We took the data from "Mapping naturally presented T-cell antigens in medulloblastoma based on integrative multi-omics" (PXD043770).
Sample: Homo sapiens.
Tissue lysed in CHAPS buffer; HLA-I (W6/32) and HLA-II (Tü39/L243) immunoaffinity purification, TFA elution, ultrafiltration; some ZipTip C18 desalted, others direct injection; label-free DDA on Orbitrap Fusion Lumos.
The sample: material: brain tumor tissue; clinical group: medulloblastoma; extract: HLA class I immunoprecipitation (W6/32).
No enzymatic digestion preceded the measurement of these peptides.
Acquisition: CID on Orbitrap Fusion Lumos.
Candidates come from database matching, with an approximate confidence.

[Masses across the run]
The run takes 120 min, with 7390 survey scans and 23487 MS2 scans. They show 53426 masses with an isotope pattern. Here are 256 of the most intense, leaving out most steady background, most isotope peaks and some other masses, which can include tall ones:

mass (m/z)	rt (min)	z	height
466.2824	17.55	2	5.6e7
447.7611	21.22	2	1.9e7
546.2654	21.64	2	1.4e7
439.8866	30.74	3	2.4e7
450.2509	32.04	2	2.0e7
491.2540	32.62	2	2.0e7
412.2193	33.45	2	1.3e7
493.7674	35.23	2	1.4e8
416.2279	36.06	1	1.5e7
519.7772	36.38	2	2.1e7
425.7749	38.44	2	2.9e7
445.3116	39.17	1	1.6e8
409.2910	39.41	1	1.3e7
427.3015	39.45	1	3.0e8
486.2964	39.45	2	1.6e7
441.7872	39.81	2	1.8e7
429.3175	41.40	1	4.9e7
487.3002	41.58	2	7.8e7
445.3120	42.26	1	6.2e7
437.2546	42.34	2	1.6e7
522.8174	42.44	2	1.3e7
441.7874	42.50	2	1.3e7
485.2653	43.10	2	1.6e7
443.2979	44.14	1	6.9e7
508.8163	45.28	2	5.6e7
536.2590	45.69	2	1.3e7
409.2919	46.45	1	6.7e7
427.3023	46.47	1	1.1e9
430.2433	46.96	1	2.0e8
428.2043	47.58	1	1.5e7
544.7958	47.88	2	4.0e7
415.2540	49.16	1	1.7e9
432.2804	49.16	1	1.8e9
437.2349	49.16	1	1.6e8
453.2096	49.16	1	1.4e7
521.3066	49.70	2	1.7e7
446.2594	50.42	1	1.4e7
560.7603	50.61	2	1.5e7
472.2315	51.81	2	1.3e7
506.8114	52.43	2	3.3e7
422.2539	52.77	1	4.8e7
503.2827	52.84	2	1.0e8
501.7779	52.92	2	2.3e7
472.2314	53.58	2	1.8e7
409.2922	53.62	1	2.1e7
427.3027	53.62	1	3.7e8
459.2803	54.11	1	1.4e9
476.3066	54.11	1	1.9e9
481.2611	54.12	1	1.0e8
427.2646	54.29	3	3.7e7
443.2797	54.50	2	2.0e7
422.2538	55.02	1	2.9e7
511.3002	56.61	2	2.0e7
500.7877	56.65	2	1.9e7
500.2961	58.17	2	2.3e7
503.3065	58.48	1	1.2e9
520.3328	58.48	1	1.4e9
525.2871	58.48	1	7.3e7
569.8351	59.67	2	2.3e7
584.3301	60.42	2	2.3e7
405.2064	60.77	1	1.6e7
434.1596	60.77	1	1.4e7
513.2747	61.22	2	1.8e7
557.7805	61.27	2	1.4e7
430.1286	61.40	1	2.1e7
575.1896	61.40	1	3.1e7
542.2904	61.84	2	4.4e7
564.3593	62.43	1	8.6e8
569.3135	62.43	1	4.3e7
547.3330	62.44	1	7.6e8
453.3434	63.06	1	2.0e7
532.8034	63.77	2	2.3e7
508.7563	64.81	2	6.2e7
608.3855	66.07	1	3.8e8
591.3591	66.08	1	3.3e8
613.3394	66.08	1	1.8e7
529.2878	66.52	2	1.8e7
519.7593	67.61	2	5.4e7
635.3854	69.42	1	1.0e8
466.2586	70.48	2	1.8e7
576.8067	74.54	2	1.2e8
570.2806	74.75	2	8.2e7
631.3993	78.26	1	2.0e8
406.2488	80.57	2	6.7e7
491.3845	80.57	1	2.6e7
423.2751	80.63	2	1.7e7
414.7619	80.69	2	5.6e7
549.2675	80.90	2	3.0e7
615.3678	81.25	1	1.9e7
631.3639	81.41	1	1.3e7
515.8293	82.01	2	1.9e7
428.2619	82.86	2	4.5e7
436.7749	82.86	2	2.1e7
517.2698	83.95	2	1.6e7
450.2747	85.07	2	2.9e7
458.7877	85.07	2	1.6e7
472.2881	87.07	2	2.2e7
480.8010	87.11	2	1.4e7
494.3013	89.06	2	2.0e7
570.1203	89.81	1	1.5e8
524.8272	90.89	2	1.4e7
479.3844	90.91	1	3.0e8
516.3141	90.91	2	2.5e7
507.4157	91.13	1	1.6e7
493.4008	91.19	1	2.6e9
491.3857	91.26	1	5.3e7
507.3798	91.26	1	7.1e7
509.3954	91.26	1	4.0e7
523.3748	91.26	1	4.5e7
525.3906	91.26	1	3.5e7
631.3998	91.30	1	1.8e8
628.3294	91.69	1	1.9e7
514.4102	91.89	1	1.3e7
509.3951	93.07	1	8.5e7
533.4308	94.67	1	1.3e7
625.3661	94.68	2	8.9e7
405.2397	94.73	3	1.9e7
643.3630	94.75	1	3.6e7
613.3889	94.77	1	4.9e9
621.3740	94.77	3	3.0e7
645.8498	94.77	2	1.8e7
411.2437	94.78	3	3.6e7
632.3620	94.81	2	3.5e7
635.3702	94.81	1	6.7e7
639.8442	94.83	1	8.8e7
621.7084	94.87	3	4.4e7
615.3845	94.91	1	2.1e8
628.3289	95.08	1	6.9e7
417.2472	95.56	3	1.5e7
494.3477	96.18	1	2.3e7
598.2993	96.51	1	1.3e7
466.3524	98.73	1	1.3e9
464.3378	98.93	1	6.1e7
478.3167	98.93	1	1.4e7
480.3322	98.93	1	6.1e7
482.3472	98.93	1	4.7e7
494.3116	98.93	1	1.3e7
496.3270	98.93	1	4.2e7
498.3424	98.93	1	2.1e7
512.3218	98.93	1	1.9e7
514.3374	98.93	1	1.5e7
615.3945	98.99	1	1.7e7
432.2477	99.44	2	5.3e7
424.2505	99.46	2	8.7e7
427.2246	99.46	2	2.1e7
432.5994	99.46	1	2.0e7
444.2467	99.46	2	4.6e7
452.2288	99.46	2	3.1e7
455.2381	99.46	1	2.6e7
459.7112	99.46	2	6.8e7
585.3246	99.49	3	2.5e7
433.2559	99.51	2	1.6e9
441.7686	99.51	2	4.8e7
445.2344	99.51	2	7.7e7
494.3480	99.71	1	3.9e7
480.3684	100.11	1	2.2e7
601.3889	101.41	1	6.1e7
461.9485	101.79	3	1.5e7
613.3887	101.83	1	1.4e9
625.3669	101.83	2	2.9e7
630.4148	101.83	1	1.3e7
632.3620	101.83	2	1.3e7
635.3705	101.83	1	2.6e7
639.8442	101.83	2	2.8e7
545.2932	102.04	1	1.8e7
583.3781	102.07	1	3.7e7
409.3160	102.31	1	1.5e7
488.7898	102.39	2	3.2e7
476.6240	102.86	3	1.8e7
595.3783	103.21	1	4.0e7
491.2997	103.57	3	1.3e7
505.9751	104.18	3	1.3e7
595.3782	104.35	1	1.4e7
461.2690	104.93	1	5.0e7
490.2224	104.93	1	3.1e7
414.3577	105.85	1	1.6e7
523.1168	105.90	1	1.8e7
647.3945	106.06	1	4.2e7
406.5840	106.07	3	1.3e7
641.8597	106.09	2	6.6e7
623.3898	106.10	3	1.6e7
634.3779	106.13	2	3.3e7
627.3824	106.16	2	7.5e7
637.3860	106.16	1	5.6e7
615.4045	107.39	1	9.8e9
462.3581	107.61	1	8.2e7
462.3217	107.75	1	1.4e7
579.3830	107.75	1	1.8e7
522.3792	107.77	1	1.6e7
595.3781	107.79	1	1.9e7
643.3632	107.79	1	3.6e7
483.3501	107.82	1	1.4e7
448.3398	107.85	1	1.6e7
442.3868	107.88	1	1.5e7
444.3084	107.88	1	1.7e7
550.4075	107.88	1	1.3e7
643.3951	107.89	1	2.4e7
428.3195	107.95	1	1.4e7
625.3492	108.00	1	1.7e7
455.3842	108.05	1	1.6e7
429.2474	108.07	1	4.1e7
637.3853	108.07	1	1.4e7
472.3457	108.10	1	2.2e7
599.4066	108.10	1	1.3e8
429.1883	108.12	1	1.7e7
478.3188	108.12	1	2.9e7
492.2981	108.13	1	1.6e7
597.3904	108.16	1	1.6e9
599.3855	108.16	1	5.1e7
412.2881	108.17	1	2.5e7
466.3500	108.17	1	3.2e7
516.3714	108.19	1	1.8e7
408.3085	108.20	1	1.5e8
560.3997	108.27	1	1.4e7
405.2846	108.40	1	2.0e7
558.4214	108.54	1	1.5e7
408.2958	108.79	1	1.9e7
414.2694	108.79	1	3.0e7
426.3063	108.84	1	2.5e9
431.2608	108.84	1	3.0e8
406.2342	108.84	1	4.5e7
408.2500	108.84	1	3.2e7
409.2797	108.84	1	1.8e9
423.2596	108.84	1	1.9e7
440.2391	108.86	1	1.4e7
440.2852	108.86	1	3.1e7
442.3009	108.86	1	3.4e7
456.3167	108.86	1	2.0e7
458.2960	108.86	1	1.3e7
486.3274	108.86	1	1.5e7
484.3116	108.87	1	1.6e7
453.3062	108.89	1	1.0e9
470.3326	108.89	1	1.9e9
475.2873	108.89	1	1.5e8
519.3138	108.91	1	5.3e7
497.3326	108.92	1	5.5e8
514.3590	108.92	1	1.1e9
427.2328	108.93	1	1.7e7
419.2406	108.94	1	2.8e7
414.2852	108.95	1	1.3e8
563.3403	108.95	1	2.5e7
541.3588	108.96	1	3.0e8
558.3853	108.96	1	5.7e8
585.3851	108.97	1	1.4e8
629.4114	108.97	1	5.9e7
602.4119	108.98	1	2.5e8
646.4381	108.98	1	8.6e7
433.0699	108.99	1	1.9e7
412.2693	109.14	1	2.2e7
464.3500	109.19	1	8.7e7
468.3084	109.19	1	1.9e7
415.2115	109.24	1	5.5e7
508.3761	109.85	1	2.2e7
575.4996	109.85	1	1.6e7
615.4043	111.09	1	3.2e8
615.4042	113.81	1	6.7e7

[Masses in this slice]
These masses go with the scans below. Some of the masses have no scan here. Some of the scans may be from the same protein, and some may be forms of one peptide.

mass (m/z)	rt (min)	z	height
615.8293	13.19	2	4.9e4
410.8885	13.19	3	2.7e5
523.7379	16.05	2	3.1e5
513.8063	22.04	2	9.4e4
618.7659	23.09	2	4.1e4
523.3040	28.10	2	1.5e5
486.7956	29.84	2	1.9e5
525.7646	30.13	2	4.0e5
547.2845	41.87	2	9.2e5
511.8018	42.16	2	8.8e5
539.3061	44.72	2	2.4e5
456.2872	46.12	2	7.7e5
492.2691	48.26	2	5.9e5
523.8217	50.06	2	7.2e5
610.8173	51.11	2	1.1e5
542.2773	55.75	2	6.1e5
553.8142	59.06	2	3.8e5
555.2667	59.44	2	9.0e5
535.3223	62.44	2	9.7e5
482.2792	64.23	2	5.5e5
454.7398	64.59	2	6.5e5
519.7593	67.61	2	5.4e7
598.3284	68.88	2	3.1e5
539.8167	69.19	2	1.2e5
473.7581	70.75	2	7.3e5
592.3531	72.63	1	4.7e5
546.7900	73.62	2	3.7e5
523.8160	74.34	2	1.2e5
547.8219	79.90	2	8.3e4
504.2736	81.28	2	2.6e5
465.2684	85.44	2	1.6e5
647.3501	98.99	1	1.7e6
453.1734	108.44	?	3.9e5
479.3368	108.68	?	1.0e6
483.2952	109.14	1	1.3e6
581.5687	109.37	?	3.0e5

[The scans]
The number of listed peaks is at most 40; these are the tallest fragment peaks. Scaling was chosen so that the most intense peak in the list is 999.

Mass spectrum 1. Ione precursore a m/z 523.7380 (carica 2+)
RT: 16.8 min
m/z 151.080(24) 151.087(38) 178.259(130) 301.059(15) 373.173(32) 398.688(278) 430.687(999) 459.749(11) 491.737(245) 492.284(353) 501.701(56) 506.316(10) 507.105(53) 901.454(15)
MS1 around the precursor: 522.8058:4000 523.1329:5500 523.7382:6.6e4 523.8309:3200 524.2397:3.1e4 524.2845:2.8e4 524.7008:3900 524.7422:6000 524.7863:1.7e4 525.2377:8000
Suggested sequence: unknown

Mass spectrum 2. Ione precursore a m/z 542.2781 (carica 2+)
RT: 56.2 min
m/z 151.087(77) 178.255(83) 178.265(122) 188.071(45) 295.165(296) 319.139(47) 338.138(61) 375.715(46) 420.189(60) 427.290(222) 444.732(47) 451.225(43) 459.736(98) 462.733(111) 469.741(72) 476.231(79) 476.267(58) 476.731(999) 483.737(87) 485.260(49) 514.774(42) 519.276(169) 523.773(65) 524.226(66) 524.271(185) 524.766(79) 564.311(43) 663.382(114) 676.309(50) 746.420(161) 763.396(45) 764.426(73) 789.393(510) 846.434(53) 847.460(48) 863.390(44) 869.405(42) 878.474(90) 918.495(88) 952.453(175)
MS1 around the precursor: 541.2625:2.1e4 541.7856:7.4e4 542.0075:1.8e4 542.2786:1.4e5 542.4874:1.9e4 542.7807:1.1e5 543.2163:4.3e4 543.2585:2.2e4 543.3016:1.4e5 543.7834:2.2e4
Suggested sequence: FRTDLITAM[+15.9949]
Estimated probability: 80%
Other possibilities: none
Annotated peaks: 338.138 -> y3, 451.225 -> y4, 459.736 -> y8-H2O(2+), 564.311 -> y5, 746.420 -> b6, 847.460 -> b7, 918.495 -> b8

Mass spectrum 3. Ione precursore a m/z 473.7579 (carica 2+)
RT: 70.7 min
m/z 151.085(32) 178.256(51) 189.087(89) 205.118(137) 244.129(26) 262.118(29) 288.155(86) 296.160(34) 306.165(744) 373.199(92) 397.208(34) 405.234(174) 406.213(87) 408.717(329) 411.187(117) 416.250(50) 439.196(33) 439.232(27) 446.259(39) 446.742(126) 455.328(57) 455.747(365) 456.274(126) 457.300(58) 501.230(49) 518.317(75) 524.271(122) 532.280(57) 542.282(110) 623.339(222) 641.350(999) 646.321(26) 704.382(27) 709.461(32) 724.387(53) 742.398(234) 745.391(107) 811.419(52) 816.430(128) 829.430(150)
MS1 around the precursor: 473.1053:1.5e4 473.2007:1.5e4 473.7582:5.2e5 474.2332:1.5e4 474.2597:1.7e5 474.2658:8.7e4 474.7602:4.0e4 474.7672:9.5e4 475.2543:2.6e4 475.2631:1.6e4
Suggested sequence: EIADLVTSV
Estimated probability: 99%
Other possibilities: none
Annotated peaks: 189.087 -> int. TS, 205.118 -> y2, 288.155 -> y3-H2O, 296.160 -> b3-H2O, 306.165 -> y3, 405.234 -> y4, 411.187 -> b4-H2O, 518.317 -> y5, 524.271 -> b5-H2O, 542.282 -> b5, 623.339 -> b6-H2O, 641.350 -> b6, 704.382 -> y7, 724.387 -> b7-H2O, 742.398 -> b7, 811.419 -> b8-H2O, 829.430 -> b8

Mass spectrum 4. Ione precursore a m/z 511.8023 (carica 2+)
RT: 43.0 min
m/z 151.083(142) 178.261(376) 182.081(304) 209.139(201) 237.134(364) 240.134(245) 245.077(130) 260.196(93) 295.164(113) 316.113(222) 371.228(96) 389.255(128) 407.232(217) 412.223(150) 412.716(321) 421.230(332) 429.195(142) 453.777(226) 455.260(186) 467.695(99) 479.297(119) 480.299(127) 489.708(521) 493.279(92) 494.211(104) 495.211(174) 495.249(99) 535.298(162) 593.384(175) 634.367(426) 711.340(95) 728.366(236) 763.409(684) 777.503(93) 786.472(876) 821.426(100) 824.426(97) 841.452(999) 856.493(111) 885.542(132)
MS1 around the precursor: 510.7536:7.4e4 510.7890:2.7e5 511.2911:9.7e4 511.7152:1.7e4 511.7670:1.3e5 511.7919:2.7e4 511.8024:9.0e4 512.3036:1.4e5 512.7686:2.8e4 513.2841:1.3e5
Suggested sequence: HVANIVEKL
Estimated probability: 99%
Other possibilities: none
Annotated peaks: 209.139 -> a2, 237.134 -> b2, 260.196 -> y2, 371.228 -> y3-H2O, 535.298 -> b5, 634.367 -> b6, 763.409 -> b7, 786.472 -> y7, 885.542 -> y8

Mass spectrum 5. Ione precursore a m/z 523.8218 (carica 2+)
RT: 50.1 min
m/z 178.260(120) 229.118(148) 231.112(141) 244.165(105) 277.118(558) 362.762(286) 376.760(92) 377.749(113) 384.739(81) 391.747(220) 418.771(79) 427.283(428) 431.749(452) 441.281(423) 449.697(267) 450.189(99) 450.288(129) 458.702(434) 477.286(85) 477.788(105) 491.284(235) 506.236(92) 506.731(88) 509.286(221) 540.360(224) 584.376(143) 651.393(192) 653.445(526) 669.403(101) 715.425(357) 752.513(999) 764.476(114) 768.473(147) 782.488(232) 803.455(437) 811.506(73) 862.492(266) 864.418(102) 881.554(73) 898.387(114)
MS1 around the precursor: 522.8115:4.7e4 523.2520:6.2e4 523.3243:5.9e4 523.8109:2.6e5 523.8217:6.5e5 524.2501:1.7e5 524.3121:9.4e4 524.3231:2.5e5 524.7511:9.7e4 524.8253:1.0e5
Suggested sequence: RAKAIIVEF
Estimated probability: 99%
Other possibilities: none
Annotated peaks: 277.118 -> y2-H2O, 376.760 -> b7(2+), 441.281 -> b8(2+), 540.360 -> b5, 653.445 -> b6, 752.513 -> b7, 881.554 -> b8

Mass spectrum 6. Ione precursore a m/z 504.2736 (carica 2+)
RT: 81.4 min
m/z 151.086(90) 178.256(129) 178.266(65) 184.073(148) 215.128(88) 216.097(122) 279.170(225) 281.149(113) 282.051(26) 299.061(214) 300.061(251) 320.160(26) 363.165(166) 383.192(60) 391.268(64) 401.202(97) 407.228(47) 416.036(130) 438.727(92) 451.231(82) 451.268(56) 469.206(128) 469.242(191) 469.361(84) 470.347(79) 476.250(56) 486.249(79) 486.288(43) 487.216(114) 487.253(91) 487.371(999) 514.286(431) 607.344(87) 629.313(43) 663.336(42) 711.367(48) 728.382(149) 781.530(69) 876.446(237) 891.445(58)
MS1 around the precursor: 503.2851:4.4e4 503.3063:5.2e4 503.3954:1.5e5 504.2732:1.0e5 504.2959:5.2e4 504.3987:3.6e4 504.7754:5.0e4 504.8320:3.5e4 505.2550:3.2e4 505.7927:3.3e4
Suggested sequence: TVAEISQFL
Estimated probability: 99%
Other possibilities: none
Annotated peaks: 279.170 -> y2, 363.165 -> int. SQF, 383.192 -> b4-H2O, 401.202 -> b4, 407.228 -> y3, 476.250 -> y4-H2O, 486.288 -> a5, 514.286 -> b5, 607.344 -> y5, 711.367 -> b7-H2O, 876.446 -> b8

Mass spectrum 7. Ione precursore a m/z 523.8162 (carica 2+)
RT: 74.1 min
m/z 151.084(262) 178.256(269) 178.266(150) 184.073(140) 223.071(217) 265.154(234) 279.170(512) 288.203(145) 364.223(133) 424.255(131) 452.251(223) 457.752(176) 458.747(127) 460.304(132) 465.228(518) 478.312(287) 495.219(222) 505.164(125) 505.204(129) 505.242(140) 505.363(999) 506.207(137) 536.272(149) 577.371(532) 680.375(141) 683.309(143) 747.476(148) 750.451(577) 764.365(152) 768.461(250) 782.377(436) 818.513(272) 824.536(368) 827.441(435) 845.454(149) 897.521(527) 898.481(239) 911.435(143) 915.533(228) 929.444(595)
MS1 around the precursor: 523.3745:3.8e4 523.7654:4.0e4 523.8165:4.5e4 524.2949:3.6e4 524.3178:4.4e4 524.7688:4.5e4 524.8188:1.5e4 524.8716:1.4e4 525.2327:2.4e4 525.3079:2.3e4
Suggested sequence: EVAGIKGIFL
Estimated probability: 99%
Other possibilities: none
Annotated peaks: 279.170 -> y2, 452.251 -> b5-H2O, 577.371 -> y5, 747.476 -> y7, 750.451 -> b8-H2O, 768.461 -> b8, 818.513 -> y8, 897.521 -> b9-H2O, 915.533 -> b9

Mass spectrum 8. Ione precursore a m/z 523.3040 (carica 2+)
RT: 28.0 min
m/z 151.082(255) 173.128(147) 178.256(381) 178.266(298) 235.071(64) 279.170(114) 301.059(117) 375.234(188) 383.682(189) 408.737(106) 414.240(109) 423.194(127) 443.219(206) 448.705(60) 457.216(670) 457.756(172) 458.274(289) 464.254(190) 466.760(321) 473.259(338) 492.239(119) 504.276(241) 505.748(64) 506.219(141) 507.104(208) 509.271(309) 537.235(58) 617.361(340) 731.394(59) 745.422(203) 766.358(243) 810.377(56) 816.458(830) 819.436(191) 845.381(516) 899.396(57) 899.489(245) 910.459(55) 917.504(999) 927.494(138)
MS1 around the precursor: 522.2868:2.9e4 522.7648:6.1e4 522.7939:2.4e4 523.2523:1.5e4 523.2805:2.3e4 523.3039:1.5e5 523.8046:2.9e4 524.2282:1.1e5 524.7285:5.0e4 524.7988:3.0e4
Suggested sequence: KTAQLERSL
Estimated probability: 99%
Other possibilities: none
Annotated peaks: 375.234 -> y3, 414.240 -> b7(2+), 457.756 -> b8(2+), 504.276 -> y4, 617.361 -> y5, 745.422 -> y6, 816.458 -> y7, 899.489 -> y8-H2O, 917.504 -> y8

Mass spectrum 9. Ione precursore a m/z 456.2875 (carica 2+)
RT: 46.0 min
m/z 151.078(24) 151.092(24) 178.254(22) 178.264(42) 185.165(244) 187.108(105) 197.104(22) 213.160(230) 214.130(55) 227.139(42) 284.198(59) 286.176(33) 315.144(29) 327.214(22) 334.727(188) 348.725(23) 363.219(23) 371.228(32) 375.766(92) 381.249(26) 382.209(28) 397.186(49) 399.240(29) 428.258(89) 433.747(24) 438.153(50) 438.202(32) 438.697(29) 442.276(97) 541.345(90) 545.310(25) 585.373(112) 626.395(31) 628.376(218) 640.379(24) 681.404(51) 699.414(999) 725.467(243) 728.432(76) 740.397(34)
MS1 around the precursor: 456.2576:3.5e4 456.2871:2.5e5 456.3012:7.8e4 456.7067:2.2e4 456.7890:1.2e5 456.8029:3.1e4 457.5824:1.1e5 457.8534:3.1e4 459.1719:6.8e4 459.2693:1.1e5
Suggested sequence: LVASVRVPA
Estimated probability: 99%
Other possibilities: none
Annotated peaks: 185.165 -> a2, 187.108 -> y2, 213.160 -> b2, 284.198 -> b3, 286.176 -> y3, 371.228 -> b4, 442.276 -> y4, 541.345 -> y5, 626.395 -> b6, 628.376 -> y6, 681.404 -> y7-H2O, 699.414 -> y7, 725.467 -> b7

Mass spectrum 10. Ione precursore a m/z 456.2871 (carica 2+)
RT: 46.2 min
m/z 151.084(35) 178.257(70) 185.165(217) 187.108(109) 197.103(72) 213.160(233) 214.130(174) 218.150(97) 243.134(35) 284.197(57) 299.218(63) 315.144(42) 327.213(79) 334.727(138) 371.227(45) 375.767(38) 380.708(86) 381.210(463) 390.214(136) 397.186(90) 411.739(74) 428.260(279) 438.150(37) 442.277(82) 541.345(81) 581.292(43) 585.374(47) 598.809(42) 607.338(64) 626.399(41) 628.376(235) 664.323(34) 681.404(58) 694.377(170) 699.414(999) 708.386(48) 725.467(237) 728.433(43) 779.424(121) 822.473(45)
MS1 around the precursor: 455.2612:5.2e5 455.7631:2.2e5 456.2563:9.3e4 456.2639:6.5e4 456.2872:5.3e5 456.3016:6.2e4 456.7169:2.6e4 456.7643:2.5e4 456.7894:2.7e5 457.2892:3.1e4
Same precursor as scan 9 and at about the same time. Shared peaks include that scan's b4, b6, b7, y2, y4, y5, y6 and y7.
Suggested sequence: LVASVRVPA
Estimated probability: 99%
Other possibilities: none
Annotated peaks: 185.165 -> a2, 187.108 -> y2, 213.160 -> b2, 284.197 -> b3, 371.227 -> b4, 442.277 -> y4, 541.345 -> y5, 626.399 -> b6, 628.376 -> y6, 681.404 -> y7-H2O, 699.414 -> y7, 725.467 -> b7

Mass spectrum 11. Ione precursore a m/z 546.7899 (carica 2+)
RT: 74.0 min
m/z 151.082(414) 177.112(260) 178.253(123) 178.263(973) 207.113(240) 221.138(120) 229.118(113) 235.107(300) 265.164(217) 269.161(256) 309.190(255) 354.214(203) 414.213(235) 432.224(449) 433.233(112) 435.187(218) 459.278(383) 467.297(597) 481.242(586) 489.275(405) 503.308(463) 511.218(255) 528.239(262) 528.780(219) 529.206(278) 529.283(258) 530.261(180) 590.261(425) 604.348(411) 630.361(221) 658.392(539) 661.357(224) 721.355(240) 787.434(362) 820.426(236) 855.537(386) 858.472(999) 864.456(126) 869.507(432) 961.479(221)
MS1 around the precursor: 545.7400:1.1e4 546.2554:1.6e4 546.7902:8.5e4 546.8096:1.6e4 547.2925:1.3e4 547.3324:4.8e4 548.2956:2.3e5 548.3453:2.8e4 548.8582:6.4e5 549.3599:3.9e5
Suggested sequence: FSAEIIYHL
Estimated probability: 99%
Other possibilities: none
Annotated peaks: 207.113 -> a2, 235.107 -> b2, 269.161 -> y2, 414.213 -> y3-H2O, 432.224 -> y3, 435.187 -> b4, 481.242 -> b8(2+), 530.261 -> b5-H2O, 658.392 -> y5, 661.357 -> b6, 787.434 -> y6, 858.472 -> y7, 961.479 -> b8

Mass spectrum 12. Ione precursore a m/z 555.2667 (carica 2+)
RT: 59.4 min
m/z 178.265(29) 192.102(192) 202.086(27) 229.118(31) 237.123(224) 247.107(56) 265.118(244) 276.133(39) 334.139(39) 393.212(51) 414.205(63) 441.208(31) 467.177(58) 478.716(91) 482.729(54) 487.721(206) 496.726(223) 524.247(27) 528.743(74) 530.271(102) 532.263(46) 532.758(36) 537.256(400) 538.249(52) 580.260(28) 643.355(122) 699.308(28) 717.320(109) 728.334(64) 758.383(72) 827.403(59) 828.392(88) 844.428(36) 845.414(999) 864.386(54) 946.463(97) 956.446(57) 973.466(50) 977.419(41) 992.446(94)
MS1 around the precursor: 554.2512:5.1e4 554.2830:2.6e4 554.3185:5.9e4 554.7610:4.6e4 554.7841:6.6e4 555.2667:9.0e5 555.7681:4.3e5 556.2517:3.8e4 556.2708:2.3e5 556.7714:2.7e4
Suggested sequence: YTSDLHFQV
Estimated probability: 99%
Other possibilities: none
Annotated peaks: 229.118 -> y2-NH3, 237.123 -> a2, 247.107 -> b2-H2O, 265.118 -> b2, 276.133 -> int. FQ, 334.139 -> b3-H2O, 393.212 -> y3, 414.205 -> y7-H2O(2+), 467.177 -> b4, 487.721 -> b8-H2O(2+), 496.726 -> b8(2+), 530.271 -> y4, 580.260 -> b5, 643.355 -> y5, 699.308 -> b6-H2O, 717.320 -> b6, 758.383 -> y6, 827.403 -> y7-H2O, 828.392 -> y7-NH3, 845.414 -> y7, 864.386 -> b7, 946.463 -> y8, 992.446 -> b8

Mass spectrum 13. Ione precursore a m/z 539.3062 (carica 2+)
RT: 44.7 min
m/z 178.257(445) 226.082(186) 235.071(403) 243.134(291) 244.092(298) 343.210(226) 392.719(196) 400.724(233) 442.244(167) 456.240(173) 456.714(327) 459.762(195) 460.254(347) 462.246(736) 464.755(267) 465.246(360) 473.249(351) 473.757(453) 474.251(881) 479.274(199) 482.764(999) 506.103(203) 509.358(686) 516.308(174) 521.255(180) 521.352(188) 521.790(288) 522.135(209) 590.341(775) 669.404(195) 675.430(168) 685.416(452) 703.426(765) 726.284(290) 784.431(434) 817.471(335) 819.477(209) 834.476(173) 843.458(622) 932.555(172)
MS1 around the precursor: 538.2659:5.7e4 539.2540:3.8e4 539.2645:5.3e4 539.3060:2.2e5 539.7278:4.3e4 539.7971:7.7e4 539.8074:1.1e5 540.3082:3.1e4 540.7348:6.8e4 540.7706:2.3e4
Suggested sequence: SRAFKINEL
Estimated probability: 99%
Other possibilities: none
Annotated peaks: 243.134 -> y2-H2O, 343.210 -> b6-H2O(2+), 400.724 -> b7-NH3(2+), 462.246 -> b4, 464.755 -> b8-H2O(2+), 465.246 -> b8-NH3(2+), 473.757 -> b8(2+), 590.341 -> b5, 675.430 -> a6, 685.416 -> b6-H2O, 703.426 -> b6, 817.471 -> b7, 834.476 -> y7

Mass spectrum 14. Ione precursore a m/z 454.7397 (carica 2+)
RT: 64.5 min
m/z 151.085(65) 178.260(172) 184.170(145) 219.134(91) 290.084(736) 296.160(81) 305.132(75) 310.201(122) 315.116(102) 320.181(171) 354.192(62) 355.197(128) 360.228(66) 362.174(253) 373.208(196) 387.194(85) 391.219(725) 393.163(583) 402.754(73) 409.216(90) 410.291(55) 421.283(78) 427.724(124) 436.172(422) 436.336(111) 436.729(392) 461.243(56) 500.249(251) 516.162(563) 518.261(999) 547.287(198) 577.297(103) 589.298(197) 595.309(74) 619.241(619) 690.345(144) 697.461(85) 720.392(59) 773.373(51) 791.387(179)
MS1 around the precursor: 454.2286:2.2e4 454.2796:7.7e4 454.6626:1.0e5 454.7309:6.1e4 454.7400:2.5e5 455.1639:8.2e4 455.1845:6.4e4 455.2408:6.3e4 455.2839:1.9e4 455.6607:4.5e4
Suggested sequence: EAIGFATTV
Estimated probability: 99%
Other possibilities: none
Annotated peaks: 219.134 -> y2, 296.160 -> b3-H2O, 320.181 -> y3, 373.208 -> y4-H2O, 391.219 -> y4, 500.249 -> b5-H2O, 518.261 -> b5, 577.297 -> y6-H2O, 589.298 -> b6, 595.309 -> y6, 690.345 -> b7, 791.387 -> b8

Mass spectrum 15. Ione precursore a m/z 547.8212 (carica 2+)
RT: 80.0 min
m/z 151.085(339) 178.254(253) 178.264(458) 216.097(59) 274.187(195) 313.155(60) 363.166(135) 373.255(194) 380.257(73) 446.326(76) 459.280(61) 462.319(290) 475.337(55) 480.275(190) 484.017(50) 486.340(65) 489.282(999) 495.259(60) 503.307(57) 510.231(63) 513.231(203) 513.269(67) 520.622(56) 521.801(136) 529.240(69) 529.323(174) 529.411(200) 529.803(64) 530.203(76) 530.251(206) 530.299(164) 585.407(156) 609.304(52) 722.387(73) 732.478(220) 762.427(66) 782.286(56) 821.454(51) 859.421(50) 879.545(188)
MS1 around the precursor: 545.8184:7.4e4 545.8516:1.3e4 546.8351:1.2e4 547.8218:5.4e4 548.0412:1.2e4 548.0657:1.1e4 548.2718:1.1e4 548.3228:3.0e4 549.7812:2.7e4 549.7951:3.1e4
Suggested sequence: NTFFVLVRV
Estimated probability: 99%
Other possibilities: none
Annotated peaks: 216.097 -> b2, 274.187 -> y2, 363.166 -> b3, 373.255 -> y3, 480.275 -> b8-H2O(2+), 486.340 -> y4, 489.282 -> b8(2+), 495.259 -> int. TFFV, 510.231 -> b4, 585.407 -> y5, 609.304 -> b5, 722.387 -> b6, 732.478 -> y6, 821.454 -> b7, 879.545 -> y7

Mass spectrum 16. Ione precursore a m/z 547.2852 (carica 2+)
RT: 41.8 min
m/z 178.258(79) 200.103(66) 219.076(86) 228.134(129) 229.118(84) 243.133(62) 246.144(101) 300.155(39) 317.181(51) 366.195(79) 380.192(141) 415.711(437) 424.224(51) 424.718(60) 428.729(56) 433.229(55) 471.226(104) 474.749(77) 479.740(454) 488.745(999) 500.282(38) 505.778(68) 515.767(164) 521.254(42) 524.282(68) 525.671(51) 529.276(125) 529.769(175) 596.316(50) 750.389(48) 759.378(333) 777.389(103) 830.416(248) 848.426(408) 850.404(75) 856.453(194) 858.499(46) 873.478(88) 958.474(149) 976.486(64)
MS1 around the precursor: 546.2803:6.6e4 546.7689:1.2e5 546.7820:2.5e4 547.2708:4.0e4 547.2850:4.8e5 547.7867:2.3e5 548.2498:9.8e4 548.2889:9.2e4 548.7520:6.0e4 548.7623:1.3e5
Suggested sequence: ETIRNYAQV
Estimated probability: 99%
Other possibilities: none
Annotated peaks: 200.103 -> int. AQ, 228.134 -> y2-H2O, 229.118 -> y2-NH3, 246.144 -> y2, 300.155 -> y3-NH3, 317.181 -> y3, 380.192 -> b6-H2O(2+), 415.711 -> b7-H2O(2+), 424.718 -> b7(2+), 479.740 -> b8-H2O(2+), 488.745 -> b8(2+), 500.282 -> b4, 596.316 -> b5-H2O, 750.389 -> y6, 759.378 -> b6-H2O, 777.389 -> b6, 830.416 -> b7-H2O, 848.426 -> b7, 958.474 -> b8-H2O, 976.486 -> b8

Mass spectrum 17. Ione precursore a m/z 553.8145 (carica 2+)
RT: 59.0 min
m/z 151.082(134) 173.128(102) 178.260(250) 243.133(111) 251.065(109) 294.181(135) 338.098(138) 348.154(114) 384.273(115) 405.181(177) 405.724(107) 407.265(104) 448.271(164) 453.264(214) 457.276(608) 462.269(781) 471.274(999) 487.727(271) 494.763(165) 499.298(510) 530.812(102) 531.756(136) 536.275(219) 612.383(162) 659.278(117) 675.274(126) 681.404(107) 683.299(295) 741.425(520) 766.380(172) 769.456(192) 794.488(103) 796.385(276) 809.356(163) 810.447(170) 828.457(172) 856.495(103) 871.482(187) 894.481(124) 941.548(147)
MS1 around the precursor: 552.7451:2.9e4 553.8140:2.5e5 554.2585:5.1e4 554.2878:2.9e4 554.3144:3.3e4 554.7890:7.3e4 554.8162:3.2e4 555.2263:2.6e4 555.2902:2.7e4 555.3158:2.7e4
Suggested sequence: RVKDLESLF
Estimated probability: 99%
Other possibilities: none
Annotated peaks: 243.133 -> int. LE, 384.273 -> b3, 405.724 -> b7-H2O(2+), 462.269 -> b8-H2O(2+), 471.274 -> b8(2+), 499.298 -> b4, 612.383 -> b5, 741.425 -> b6, 810.447 -> b7-H2O, 828.457 -> b7, 941.548 -> b8

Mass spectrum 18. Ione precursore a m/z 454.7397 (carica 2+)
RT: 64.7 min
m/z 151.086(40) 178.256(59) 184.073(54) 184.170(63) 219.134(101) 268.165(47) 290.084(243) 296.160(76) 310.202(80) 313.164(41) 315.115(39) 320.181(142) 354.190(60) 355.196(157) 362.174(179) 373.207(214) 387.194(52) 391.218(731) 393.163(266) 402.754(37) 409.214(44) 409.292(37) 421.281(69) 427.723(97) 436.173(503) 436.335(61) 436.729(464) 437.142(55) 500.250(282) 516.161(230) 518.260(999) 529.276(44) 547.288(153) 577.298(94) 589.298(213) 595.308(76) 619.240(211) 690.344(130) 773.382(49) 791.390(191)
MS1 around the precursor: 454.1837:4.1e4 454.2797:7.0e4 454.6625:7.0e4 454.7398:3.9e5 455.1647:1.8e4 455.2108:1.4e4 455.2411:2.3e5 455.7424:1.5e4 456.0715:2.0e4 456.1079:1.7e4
The same precursor as scan 14 and at about the same time. The peaks in common include that scan's b5, b6, b7, b8, y2, y3, y4 and y6.
Suggested sequence: EAIGFATTV
Estimated probability: 99%
Other possibilities: none
Annotated peaks: 219.134 -> y2, 296.160 -> b3-H2O, 320.181 -> y3, 373.207 -> y4-H2O, 391.218 -> y4, 500.250 -> b5-H2O, 518.260 -> b5, 577.298 -> y6-H2O, 589.298 -> b6, 595.308 -> y6, 690.344 -> b7, 773.382 -> b8-H2O, 791.390 -> b8

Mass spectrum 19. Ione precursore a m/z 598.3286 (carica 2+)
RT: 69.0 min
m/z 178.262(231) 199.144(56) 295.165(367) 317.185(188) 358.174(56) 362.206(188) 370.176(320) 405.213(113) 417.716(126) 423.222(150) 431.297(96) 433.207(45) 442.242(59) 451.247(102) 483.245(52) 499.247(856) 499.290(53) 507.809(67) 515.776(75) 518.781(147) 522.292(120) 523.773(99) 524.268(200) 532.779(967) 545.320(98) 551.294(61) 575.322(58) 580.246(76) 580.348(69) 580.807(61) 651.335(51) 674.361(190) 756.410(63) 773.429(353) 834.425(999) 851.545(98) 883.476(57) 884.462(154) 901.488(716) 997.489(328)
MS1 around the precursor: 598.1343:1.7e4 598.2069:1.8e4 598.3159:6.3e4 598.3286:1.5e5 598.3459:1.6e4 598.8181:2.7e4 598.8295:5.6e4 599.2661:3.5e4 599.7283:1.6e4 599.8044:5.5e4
Suggested sequence: QRFLEVQYL
Estimated probability: 99%
Other possibilities: none
Annotated peaks: 295.165 -> y2, 405.213 -> y3-H2O, 423.222 -> y3, 442.242 -> b7-H2O(2+), 451.247 -> b7(2+), 522.292 -> y4, 523.773 -> b8-H2O(2+), 524.268 -> b8-NH3(2+), 532.779 -> b8(2+), 545.320 -> b4, 651.335 -> y5, 674.361 -> b5, 756.410 -> b6-NH3, 773.429 -> b6, 883.476 -> b7-H2O, 884.462 -> b7-NH3, 901.488 -> b7
Likely interfering peptide: VVYPWTQRF (2+), giving 199.144 -> b2, 362.206 -> b3, 551.294 -> y4, 834.425 -> y6, 997.489 -> y7

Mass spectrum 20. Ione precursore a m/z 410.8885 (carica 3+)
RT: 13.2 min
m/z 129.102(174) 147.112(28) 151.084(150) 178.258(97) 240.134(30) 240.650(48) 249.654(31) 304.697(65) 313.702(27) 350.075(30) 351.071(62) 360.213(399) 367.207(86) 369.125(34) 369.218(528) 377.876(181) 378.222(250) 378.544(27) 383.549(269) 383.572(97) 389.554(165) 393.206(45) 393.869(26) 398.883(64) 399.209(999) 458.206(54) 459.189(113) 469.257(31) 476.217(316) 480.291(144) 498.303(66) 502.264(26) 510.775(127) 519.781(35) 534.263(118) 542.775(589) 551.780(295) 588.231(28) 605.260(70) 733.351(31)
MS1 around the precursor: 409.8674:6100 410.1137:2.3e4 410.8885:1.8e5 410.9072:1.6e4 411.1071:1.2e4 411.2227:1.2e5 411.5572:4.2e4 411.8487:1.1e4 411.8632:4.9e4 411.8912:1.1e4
Suggested sequence: KM[+15.9949]AEEKLTHK
Estimated probability: 99%
Other possibilities: none
Annotated peaks: 129.102 -> y1-H2O, 147.112 -> y1, 240.650 -> y4-H2O(2+), 249.654 -> y4(2+), 304.697 -> y5-H2O(2+), 313.702 -> y5(2+), 367.207 -> y3-H2O, 369.218 -> y6-H2O(2+), 378.222 -> y6(2+), 389.554 -> parent-CH4SO(3+), 458.206 -> b4-H2O, 459.189 -> b4-NH3, 469.257 -> y8-H2O(2+), 476.217 -> b4, 480.291 -> y4-H2O, 498.303 -> y4, 519.781 -> y9-CH4SO(2+), 534.263 -> b9-NH3(2+), 542.775 -> b9(2+), 551.780 -> y9(2+), 588.231 -> b5-NH3, 605.260 -> b5, 733.351 -> b6

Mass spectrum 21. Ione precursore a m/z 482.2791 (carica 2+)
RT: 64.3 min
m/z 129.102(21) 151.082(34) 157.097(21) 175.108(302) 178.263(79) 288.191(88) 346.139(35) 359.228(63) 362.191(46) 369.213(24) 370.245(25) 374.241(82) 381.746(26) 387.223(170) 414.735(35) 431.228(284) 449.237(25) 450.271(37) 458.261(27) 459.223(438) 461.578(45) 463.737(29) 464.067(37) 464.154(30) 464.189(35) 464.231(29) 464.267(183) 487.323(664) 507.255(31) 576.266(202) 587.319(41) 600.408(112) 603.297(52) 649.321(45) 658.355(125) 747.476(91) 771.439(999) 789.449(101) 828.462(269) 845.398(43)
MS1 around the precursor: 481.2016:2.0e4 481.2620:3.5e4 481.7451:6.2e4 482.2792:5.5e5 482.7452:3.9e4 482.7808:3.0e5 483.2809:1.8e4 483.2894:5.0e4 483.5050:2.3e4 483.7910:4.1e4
Suggested sequence: ESFIKAIGV
Estimated probability: 99%
Other possibilities: none
Annotated peaks: 157.097 -> y2-H2O, 175.108 -> y2, 288.191 -> y3, 346.139 -> b3-H2O, 359.228 -> y4, 370.245 -> int. KAIG, 374.241 -> y7(2+), 414.735 -> b8-H2O(2+), 459.223 -> b4-H2O, 487.323 -> y5, 587.319 -> b5-H2O, 600.408 -> y6, 658.355 -> b6-H2O, 747.476 -> y7, 771.439 -> b7-H2O, 789.449 -> b7, 828.462 -> b8-H2O

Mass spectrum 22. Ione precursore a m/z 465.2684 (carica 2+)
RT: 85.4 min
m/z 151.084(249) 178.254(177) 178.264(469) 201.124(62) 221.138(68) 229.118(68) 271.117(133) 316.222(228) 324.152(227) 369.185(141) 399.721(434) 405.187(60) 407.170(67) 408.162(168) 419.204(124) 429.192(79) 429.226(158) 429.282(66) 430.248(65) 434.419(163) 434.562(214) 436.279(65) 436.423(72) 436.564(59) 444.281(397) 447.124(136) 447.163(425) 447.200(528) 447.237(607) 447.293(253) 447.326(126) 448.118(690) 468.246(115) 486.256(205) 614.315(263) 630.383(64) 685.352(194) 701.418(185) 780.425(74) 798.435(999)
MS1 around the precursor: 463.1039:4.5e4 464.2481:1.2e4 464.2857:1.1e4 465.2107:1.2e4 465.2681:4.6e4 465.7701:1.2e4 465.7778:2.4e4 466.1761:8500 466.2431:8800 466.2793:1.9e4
Suggested sequence: DLASVQALL
Estimated probability: 99%
Other possibilities: none
Annotated peaks: 201.124 -> a2, 229.118 -> b2, 316.222 -> y3, 444.281 -> y4, 468.246 -> b5-H2O, 486.256 -> b5, 614.315 -> b6, 630.383 -> y6, 685.352 -> b7, 701.418 -> y7, 780.425 -> b8-H2O, 798.435 -> b8

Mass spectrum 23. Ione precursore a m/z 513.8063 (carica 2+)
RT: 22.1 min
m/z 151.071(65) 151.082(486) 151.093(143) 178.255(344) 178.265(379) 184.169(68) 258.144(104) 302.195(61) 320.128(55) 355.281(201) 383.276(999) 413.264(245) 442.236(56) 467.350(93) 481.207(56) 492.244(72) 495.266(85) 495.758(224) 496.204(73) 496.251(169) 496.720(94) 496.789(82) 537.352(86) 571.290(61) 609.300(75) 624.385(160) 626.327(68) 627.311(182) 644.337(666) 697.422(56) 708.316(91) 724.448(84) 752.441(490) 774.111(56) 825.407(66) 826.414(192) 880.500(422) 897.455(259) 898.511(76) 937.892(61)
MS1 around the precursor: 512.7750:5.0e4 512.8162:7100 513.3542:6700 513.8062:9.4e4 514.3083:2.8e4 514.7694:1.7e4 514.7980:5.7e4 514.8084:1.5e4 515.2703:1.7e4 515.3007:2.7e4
Suggested sequence: RLLPGSQQK
Estimated probability: 99%
Other possibilities: none
Annotated peaks: 258.144 -> y2-NH3, 355.281 -> a3, 383.276 -> b3, 537.352 -> b5, 624.385 -> b6, 626.327 -> y6-H2O, 627.311 -> y6-NH3, 644.337 -> y6, 724.448 -> a7, 752.441 -> b7, 880.500 -> b8

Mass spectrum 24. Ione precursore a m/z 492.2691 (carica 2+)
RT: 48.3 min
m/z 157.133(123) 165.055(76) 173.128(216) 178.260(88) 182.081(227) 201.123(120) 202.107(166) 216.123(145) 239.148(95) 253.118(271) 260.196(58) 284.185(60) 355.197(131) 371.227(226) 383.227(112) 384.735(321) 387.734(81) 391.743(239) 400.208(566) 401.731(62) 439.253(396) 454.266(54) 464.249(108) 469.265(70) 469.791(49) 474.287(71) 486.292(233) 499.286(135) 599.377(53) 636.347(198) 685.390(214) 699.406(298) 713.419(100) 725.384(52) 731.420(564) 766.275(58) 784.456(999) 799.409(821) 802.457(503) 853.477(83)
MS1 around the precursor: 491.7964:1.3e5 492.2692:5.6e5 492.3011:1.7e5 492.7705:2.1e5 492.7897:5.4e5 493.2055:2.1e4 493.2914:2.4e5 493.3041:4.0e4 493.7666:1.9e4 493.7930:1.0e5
Suggested sequence: AIYGRGIAY
Estimated probability: 99%
Other possibilities: none
Annotated peaks: 157.133 -> a2, 182.081 -> y1, 253.118 -> y2, 400.208 -> y7(2+), 401.731 -> b8(2+), 636.347 -> y6, 731.420 -> b7, 799.409 -> y7, 802.457 -> b8
Likely interfering peptide: TVANIPEKI (2+), giving 201.123 -> b2, 260.196 -> y2, 486.292 -> y4, 499.286 -> b5, 599.377 -> y5, 713.419 -> y6, 725.384 -> b7, 784.456 -> y7, 853.477 -> b8

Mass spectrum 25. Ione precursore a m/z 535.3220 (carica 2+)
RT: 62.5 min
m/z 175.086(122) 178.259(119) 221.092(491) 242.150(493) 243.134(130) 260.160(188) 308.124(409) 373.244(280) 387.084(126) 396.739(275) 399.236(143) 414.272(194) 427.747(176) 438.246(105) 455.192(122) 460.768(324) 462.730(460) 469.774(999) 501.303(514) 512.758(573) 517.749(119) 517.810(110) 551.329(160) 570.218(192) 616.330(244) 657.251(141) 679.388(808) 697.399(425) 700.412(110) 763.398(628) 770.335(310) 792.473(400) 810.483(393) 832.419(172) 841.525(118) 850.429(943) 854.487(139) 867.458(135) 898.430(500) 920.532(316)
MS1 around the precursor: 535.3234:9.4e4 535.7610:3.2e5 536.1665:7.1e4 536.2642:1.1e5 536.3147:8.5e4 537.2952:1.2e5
Suggested sequence: EVARIQLQI
Estimated probability: 99%
Other possibilities: none
Annotated peaks: 242.150 -> y2-H2O, 243.134 -> y2-NH3, 260.160 -> y2, 373.244 -> y3, 396.739 -> b7-H2O(2+), 438.246 -> b4-H2O, 460.768 -> b8-H2O(2+), 469.774 -> b8(2+), 501.303 -> y4, 551.329 -> b5-H2O, 679.388 -> b6-H2O, 697.399 -> b6, 792.473 -> b7-H2O, 810.483 -> b7, 841.525 -> y7, 920.532 -> b8-H2O

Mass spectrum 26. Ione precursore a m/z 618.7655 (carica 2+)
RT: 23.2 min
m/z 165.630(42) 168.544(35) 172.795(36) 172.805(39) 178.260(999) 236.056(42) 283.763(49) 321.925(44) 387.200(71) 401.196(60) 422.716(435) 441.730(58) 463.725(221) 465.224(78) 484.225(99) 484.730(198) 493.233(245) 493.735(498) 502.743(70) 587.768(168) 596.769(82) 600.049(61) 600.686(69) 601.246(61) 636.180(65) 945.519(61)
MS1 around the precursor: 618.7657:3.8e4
Suggested sequence: no confident match

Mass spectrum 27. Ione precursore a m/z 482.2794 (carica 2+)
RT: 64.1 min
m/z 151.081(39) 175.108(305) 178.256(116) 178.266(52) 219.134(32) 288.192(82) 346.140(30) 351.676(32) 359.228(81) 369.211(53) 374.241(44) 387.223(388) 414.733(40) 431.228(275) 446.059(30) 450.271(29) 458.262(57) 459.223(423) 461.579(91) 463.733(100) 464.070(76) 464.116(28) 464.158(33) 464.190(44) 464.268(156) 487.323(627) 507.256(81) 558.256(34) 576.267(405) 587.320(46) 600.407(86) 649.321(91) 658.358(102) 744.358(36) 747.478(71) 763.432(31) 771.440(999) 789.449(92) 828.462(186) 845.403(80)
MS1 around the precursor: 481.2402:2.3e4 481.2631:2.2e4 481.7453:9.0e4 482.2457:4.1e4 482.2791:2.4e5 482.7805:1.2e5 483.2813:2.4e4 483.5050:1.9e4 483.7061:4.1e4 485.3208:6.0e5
The same precursor as scan 21 and at about the same time. Recurring here: scan 21's b7, y2, y3, y4, y5, y6, y7 and y7(2+).
Suggested sequence: ESFIKAIGV
Estimated probability: 99%
Other possibilities: none
Annotated peaks: 175.108 -> y2, 288.192 -> y3, 346.140 -> b3-H2O, 359.228 -> y4, 374.241 -> y7(2+), 414.733 -> b8-H2O(2+), 459.223 -> b4-H2O, 487.323 -> y5, 587.320 -> b5-H2O, 600.407 -> y6, 658.358 -> b6-H2O, 747.478 -> y7, 771.440 -> b7-H2O, 789.449 -> b7, 828.462 -> b8-H2O

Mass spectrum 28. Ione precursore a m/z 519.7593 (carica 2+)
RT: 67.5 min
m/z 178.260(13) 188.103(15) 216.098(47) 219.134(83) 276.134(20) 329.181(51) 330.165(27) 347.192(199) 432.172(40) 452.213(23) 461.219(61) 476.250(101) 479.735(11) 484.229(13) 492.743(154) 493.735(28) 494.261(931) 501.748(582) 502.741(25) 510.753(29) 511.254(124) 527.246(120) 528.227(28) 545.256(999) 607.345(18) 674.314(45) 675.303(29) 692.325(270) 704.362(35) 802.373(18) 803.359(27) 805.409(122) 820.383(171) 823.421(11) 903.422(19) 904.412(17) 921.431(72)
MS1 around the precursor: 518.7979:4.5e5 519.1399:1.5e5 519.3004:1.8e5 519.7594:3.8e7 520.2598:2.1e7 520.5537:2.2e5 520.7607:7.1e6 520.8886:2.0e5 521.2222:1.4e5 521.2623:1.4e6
Suggested sequence: NTTDIFQTV
Estimated probability: 99%
Other possibilities: none
Annotated peaks: 188.103 -> a2, 216.098 -> b2, 219.134 -> y2, 276.134 -> int. FQ, 329.181 -> y3-H2O, 330.165 -> y3-NH3, 347.192 -> y3, 432.172 -> b4, 476.250 -> y4-H2O, 494.261 -> y4, 510.753 -> parent-H2O(2+), 527.246 -> b5-H2O, 528.227 -> b5-NH3, 545.256 -> b5, 607.345 -> y5, 674.314 -> b6-H2O, 675.303 -> b6-NH3, 692.325 -> b6, 704.362 -> y6-H2O, 802.373 -> b7-H2O, 803.359 -> b7-NH3, 805.409 -> y7-H2O, 820.383 -> b7, 823.421 -> y7, 903.422 -> b8-H2O, 904.412 -> b8-NH3, 921.431 -> b8

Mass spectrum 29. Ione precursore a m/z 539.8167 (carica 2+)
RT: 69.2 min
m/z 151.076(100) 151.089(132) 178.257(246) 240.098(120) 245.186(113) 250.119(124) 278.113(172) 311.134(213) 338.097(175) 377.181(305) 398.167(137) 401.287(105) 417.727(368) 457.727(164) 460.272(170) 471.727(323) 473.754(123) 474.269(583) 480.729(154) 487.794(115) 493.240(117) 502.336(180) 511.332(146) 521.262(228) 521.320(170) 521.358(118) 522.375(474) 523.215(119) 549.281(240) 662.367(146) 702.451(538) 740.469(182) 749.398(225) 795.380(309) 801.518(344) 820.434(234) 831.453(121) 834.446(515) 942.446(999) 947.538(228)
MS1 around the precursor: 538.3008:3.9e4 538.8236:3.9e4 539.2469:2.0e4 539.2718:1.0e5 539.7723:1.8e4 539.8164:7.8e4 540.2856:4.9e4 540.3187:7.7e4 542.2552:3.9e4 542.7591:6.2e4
Suggested sequence: NYVSLTRIL
Estimated probability: 99%
Other possibilities: none
Annotated peaks: 245.186 -> y2, 250.119 -> a2, 278.113 -> b2, 377.181 -> b3, 401.287 -> y3, 417.727 -> b7(2+), 474.269 -> b8(2+), 502.336 -> y4, 702.451 -> y6, 801.518 -> y7, 834.446 -> b7, 947.538 -> b8
Likely interfering peptide: EQASLHFFV (2+), giving 549.281 -> y4, 662.367 -> y5, 749.398 -> y6, 820.434 -> y7

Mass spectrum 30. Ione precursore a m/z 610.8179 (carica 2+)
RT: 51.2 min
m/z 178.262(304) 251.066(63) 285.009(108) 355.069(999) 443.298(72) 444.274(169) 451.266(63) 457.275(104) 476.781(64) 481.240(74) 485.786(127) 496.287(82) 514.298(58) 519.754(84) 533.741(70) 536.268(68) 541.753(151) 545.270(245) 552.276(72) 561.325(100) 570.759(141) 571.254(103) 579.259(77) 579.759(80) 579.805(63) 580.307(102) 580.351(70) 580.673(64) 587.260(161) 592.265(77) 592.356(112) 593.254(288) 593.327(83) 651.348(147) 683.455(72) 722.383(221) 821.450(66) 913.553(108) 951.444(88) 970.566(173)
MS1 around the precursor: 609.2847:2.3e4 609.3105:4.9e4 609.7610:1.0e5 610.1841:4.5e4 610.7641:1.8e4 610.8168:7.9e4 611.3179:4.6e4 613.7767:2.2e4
Suggested sequence: EAAQVAAEYRL
Estimated probability: 99%
Other possibilities: none
Annotated peaks: 451.266 -> y3, 481.240 -> b5-H2O, 536.268 -> b10-H2O(2+), 545.270 -> b10(2+), 552.276 -> b6-H2O, 580.307 -> y4, 651.348 -> y5, 722.383 -> y6, 821.450 -> y7

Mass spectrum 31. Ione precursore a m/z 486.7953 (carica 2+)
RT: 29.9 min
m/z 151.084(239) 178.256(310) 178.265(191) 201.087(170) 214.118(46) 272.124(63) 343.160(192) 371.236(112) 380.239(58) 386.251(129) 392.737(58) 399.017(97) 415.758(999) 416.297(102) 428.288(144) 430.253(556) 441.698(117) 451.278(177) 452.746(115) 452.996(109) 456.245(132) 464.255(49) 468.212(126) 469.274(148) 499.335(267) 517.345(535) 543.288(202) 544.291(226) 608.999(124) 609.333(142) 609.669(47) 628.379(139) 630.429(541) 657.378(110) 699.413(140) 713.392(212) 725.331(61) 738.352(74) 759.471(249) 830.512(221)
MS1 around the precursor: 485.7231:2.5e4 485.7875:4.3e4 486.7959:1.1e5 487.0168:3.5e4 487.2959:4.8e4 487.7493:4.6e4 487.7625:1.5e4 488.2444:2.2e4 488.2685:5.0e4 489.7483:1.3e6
Suggested sequence: AAAEITRKL
Estimated probability: 99%
Other possibilities: none
Annotated peaks: 201.087 -> int. AE, 214.118 -> b3, 272.124 -> int. AAE, 343.160 -> b4, 371.236 -> y6-H2O(2+), 380.239 -> y6(2+), 386.251 -> int. TRK, 415.758 -> y7(2+), 416.297 -> y3, 451.278 -> y8(2+), 456.245 -> b5, 499.335 -> y4-H2O, 517.345 -> y4, 630.429 -> y5, 713.392 -> b7, 759.471 -> y6, 830.512 -> y7

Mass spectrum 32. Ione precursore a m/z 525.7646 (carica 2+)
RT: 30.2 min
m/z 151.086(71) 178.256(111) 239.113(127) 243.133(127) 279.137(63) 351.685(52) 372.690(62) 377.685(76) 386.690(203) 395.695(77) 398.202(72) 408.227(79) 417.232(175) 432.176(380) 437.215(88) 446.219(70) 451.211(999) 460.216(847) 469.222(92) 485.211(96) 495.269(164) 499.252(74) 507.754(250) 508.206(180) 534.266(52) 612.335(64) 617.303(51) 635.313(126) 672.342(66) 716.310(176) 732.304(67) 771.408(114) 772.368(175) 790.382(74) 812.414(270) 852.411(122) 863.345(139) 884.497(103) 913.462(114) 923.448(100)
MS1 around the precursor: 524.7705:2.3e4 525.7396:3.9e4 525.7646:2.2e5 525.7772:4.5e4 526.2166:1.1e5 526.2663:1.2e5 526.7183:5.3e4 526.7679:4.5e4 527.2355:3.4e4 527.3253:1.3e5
Suggested sequence: HTAEITHEI
Estimated probability: 99%
Other possibilities: none
Annotated peaks: 239.113 -> b2, 243.133 -> y2-H2O, 386.690 -> b7-H2O(2+), 395.695 -> b7(2+), 398.202 -> y3, 451.211 -> b8-H2O(2+), 460.216 -> b8(2+), 499.252 -> y4, 534.266 -> b5-H2O, 612.335 -> y5, 635.313 -> b6-H2O, 772.368 -> b7-H2O, 790.382 -> b7, 812.414 -> y7, 913.462 -> y8

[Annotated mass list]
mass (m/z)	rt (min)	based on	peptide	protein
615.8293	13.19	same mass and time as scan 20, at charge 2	KM[+15.9949]AEEKLTHK	STMN1
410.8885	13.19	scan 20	KM[+15.9949]AEEKLTHK	STMN1
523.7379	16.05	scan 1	unassigned	-
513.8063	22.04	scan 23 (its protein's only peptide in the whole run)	RLLPGSQQK	RNF152 (rests on one peptide)
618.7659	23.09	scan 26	unassigned	-
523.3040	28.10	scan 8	KTAQLERSL	PLEC
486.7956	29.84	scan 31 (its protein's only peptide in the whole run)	AAAEITRKL	NOP56 (rests on one peptide)
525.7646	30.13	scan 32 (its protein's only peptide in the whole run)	HTAEITHEI	FANCC (rests on one peptide)
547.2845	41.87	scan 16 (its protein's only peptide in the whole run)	ETIRNYAQV	BZW2 (rests on one peptide)
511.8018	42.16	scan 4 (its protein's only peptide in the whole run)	HVANIVEKL	TRIM5 (rests on one peptide)
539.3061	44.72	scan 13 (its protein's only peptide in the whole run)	SRAFKINEL	PDE9A (rests on one peptide)
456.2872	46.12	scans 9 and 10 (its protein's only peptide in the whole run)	LVASVRVPA	ECI1 (rests on one peptide)
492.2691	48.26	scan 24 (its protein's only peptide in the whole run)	AIYGRGIAY	TTC13 (rests on one peptide)
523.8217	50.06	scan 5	RAKAIIVEF	EIF5B
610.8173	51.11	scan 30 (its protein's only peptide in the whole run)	EAAQVAAEYRL	RHPN1 (rests on one peptide)
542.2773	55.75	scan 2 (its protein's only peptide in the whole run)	FRTDLITAM[+15.9949] (uncertain)	JADE1 (or a close relative), if the peptide is right (rests on one peptide)
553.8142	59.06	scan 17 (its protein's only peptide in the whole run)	RVKDLESLF	LMNB2 (rests on one peptide)
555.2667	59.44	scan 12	YTSDLHFQV	HNRNPUL2
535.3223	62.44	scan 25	EVARIQLQI	NUP155
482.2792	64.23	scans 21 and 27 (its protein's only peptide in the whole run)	ESFIKAIGV	AASDHPPT (rests on one peptide)
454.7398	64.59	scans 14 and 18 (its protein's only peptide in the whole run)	EAIGFATTV	UBR2 (rests on one peptide)
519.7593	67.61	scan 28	NTTDIFQTV	TAGLN2
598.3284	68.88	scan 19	QRFLEVQYL	PLEC
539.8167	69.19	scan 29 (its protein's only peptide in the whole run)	NYVSLTRIL	RBL2 (rests on one peptide)
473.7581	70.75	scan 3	EIADLVTSV	PPP4R3B
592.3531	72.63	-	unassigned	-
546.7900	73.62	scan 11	FSAEIIYHL	EIF5B
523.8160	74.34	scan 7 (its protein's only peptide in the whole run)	EVAGIKGIFL	SORCS3 (rests on one peptide)
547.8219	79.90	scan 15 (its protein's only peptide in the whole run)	NTFFVLVRV	RAPGEF1 (rests on one peptide)
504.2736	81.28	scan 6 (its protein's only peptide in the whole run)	TVAEISQFL	ARL5A (rests on one peptide)
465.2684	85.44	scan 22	DLASVQALL	SPTAN1
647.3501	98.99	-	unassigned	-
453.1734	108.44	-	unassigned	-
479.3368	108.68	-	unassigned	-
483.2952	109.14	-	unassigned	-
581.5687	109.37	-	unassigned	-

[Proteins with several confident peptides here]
- Scans 5 and 11: 2 peptides of Eukaryotic translation initiation factor 5B (EIF5B, O60841). These scans cover residues 790-798 and 1057-1065 of its 1220 residues.
- Scans 8 and 19: 2 peptides of Plectin (PLEC, Q15149). These scans cover residues 1725-1733 and 4522-4530 of its 4684 residues.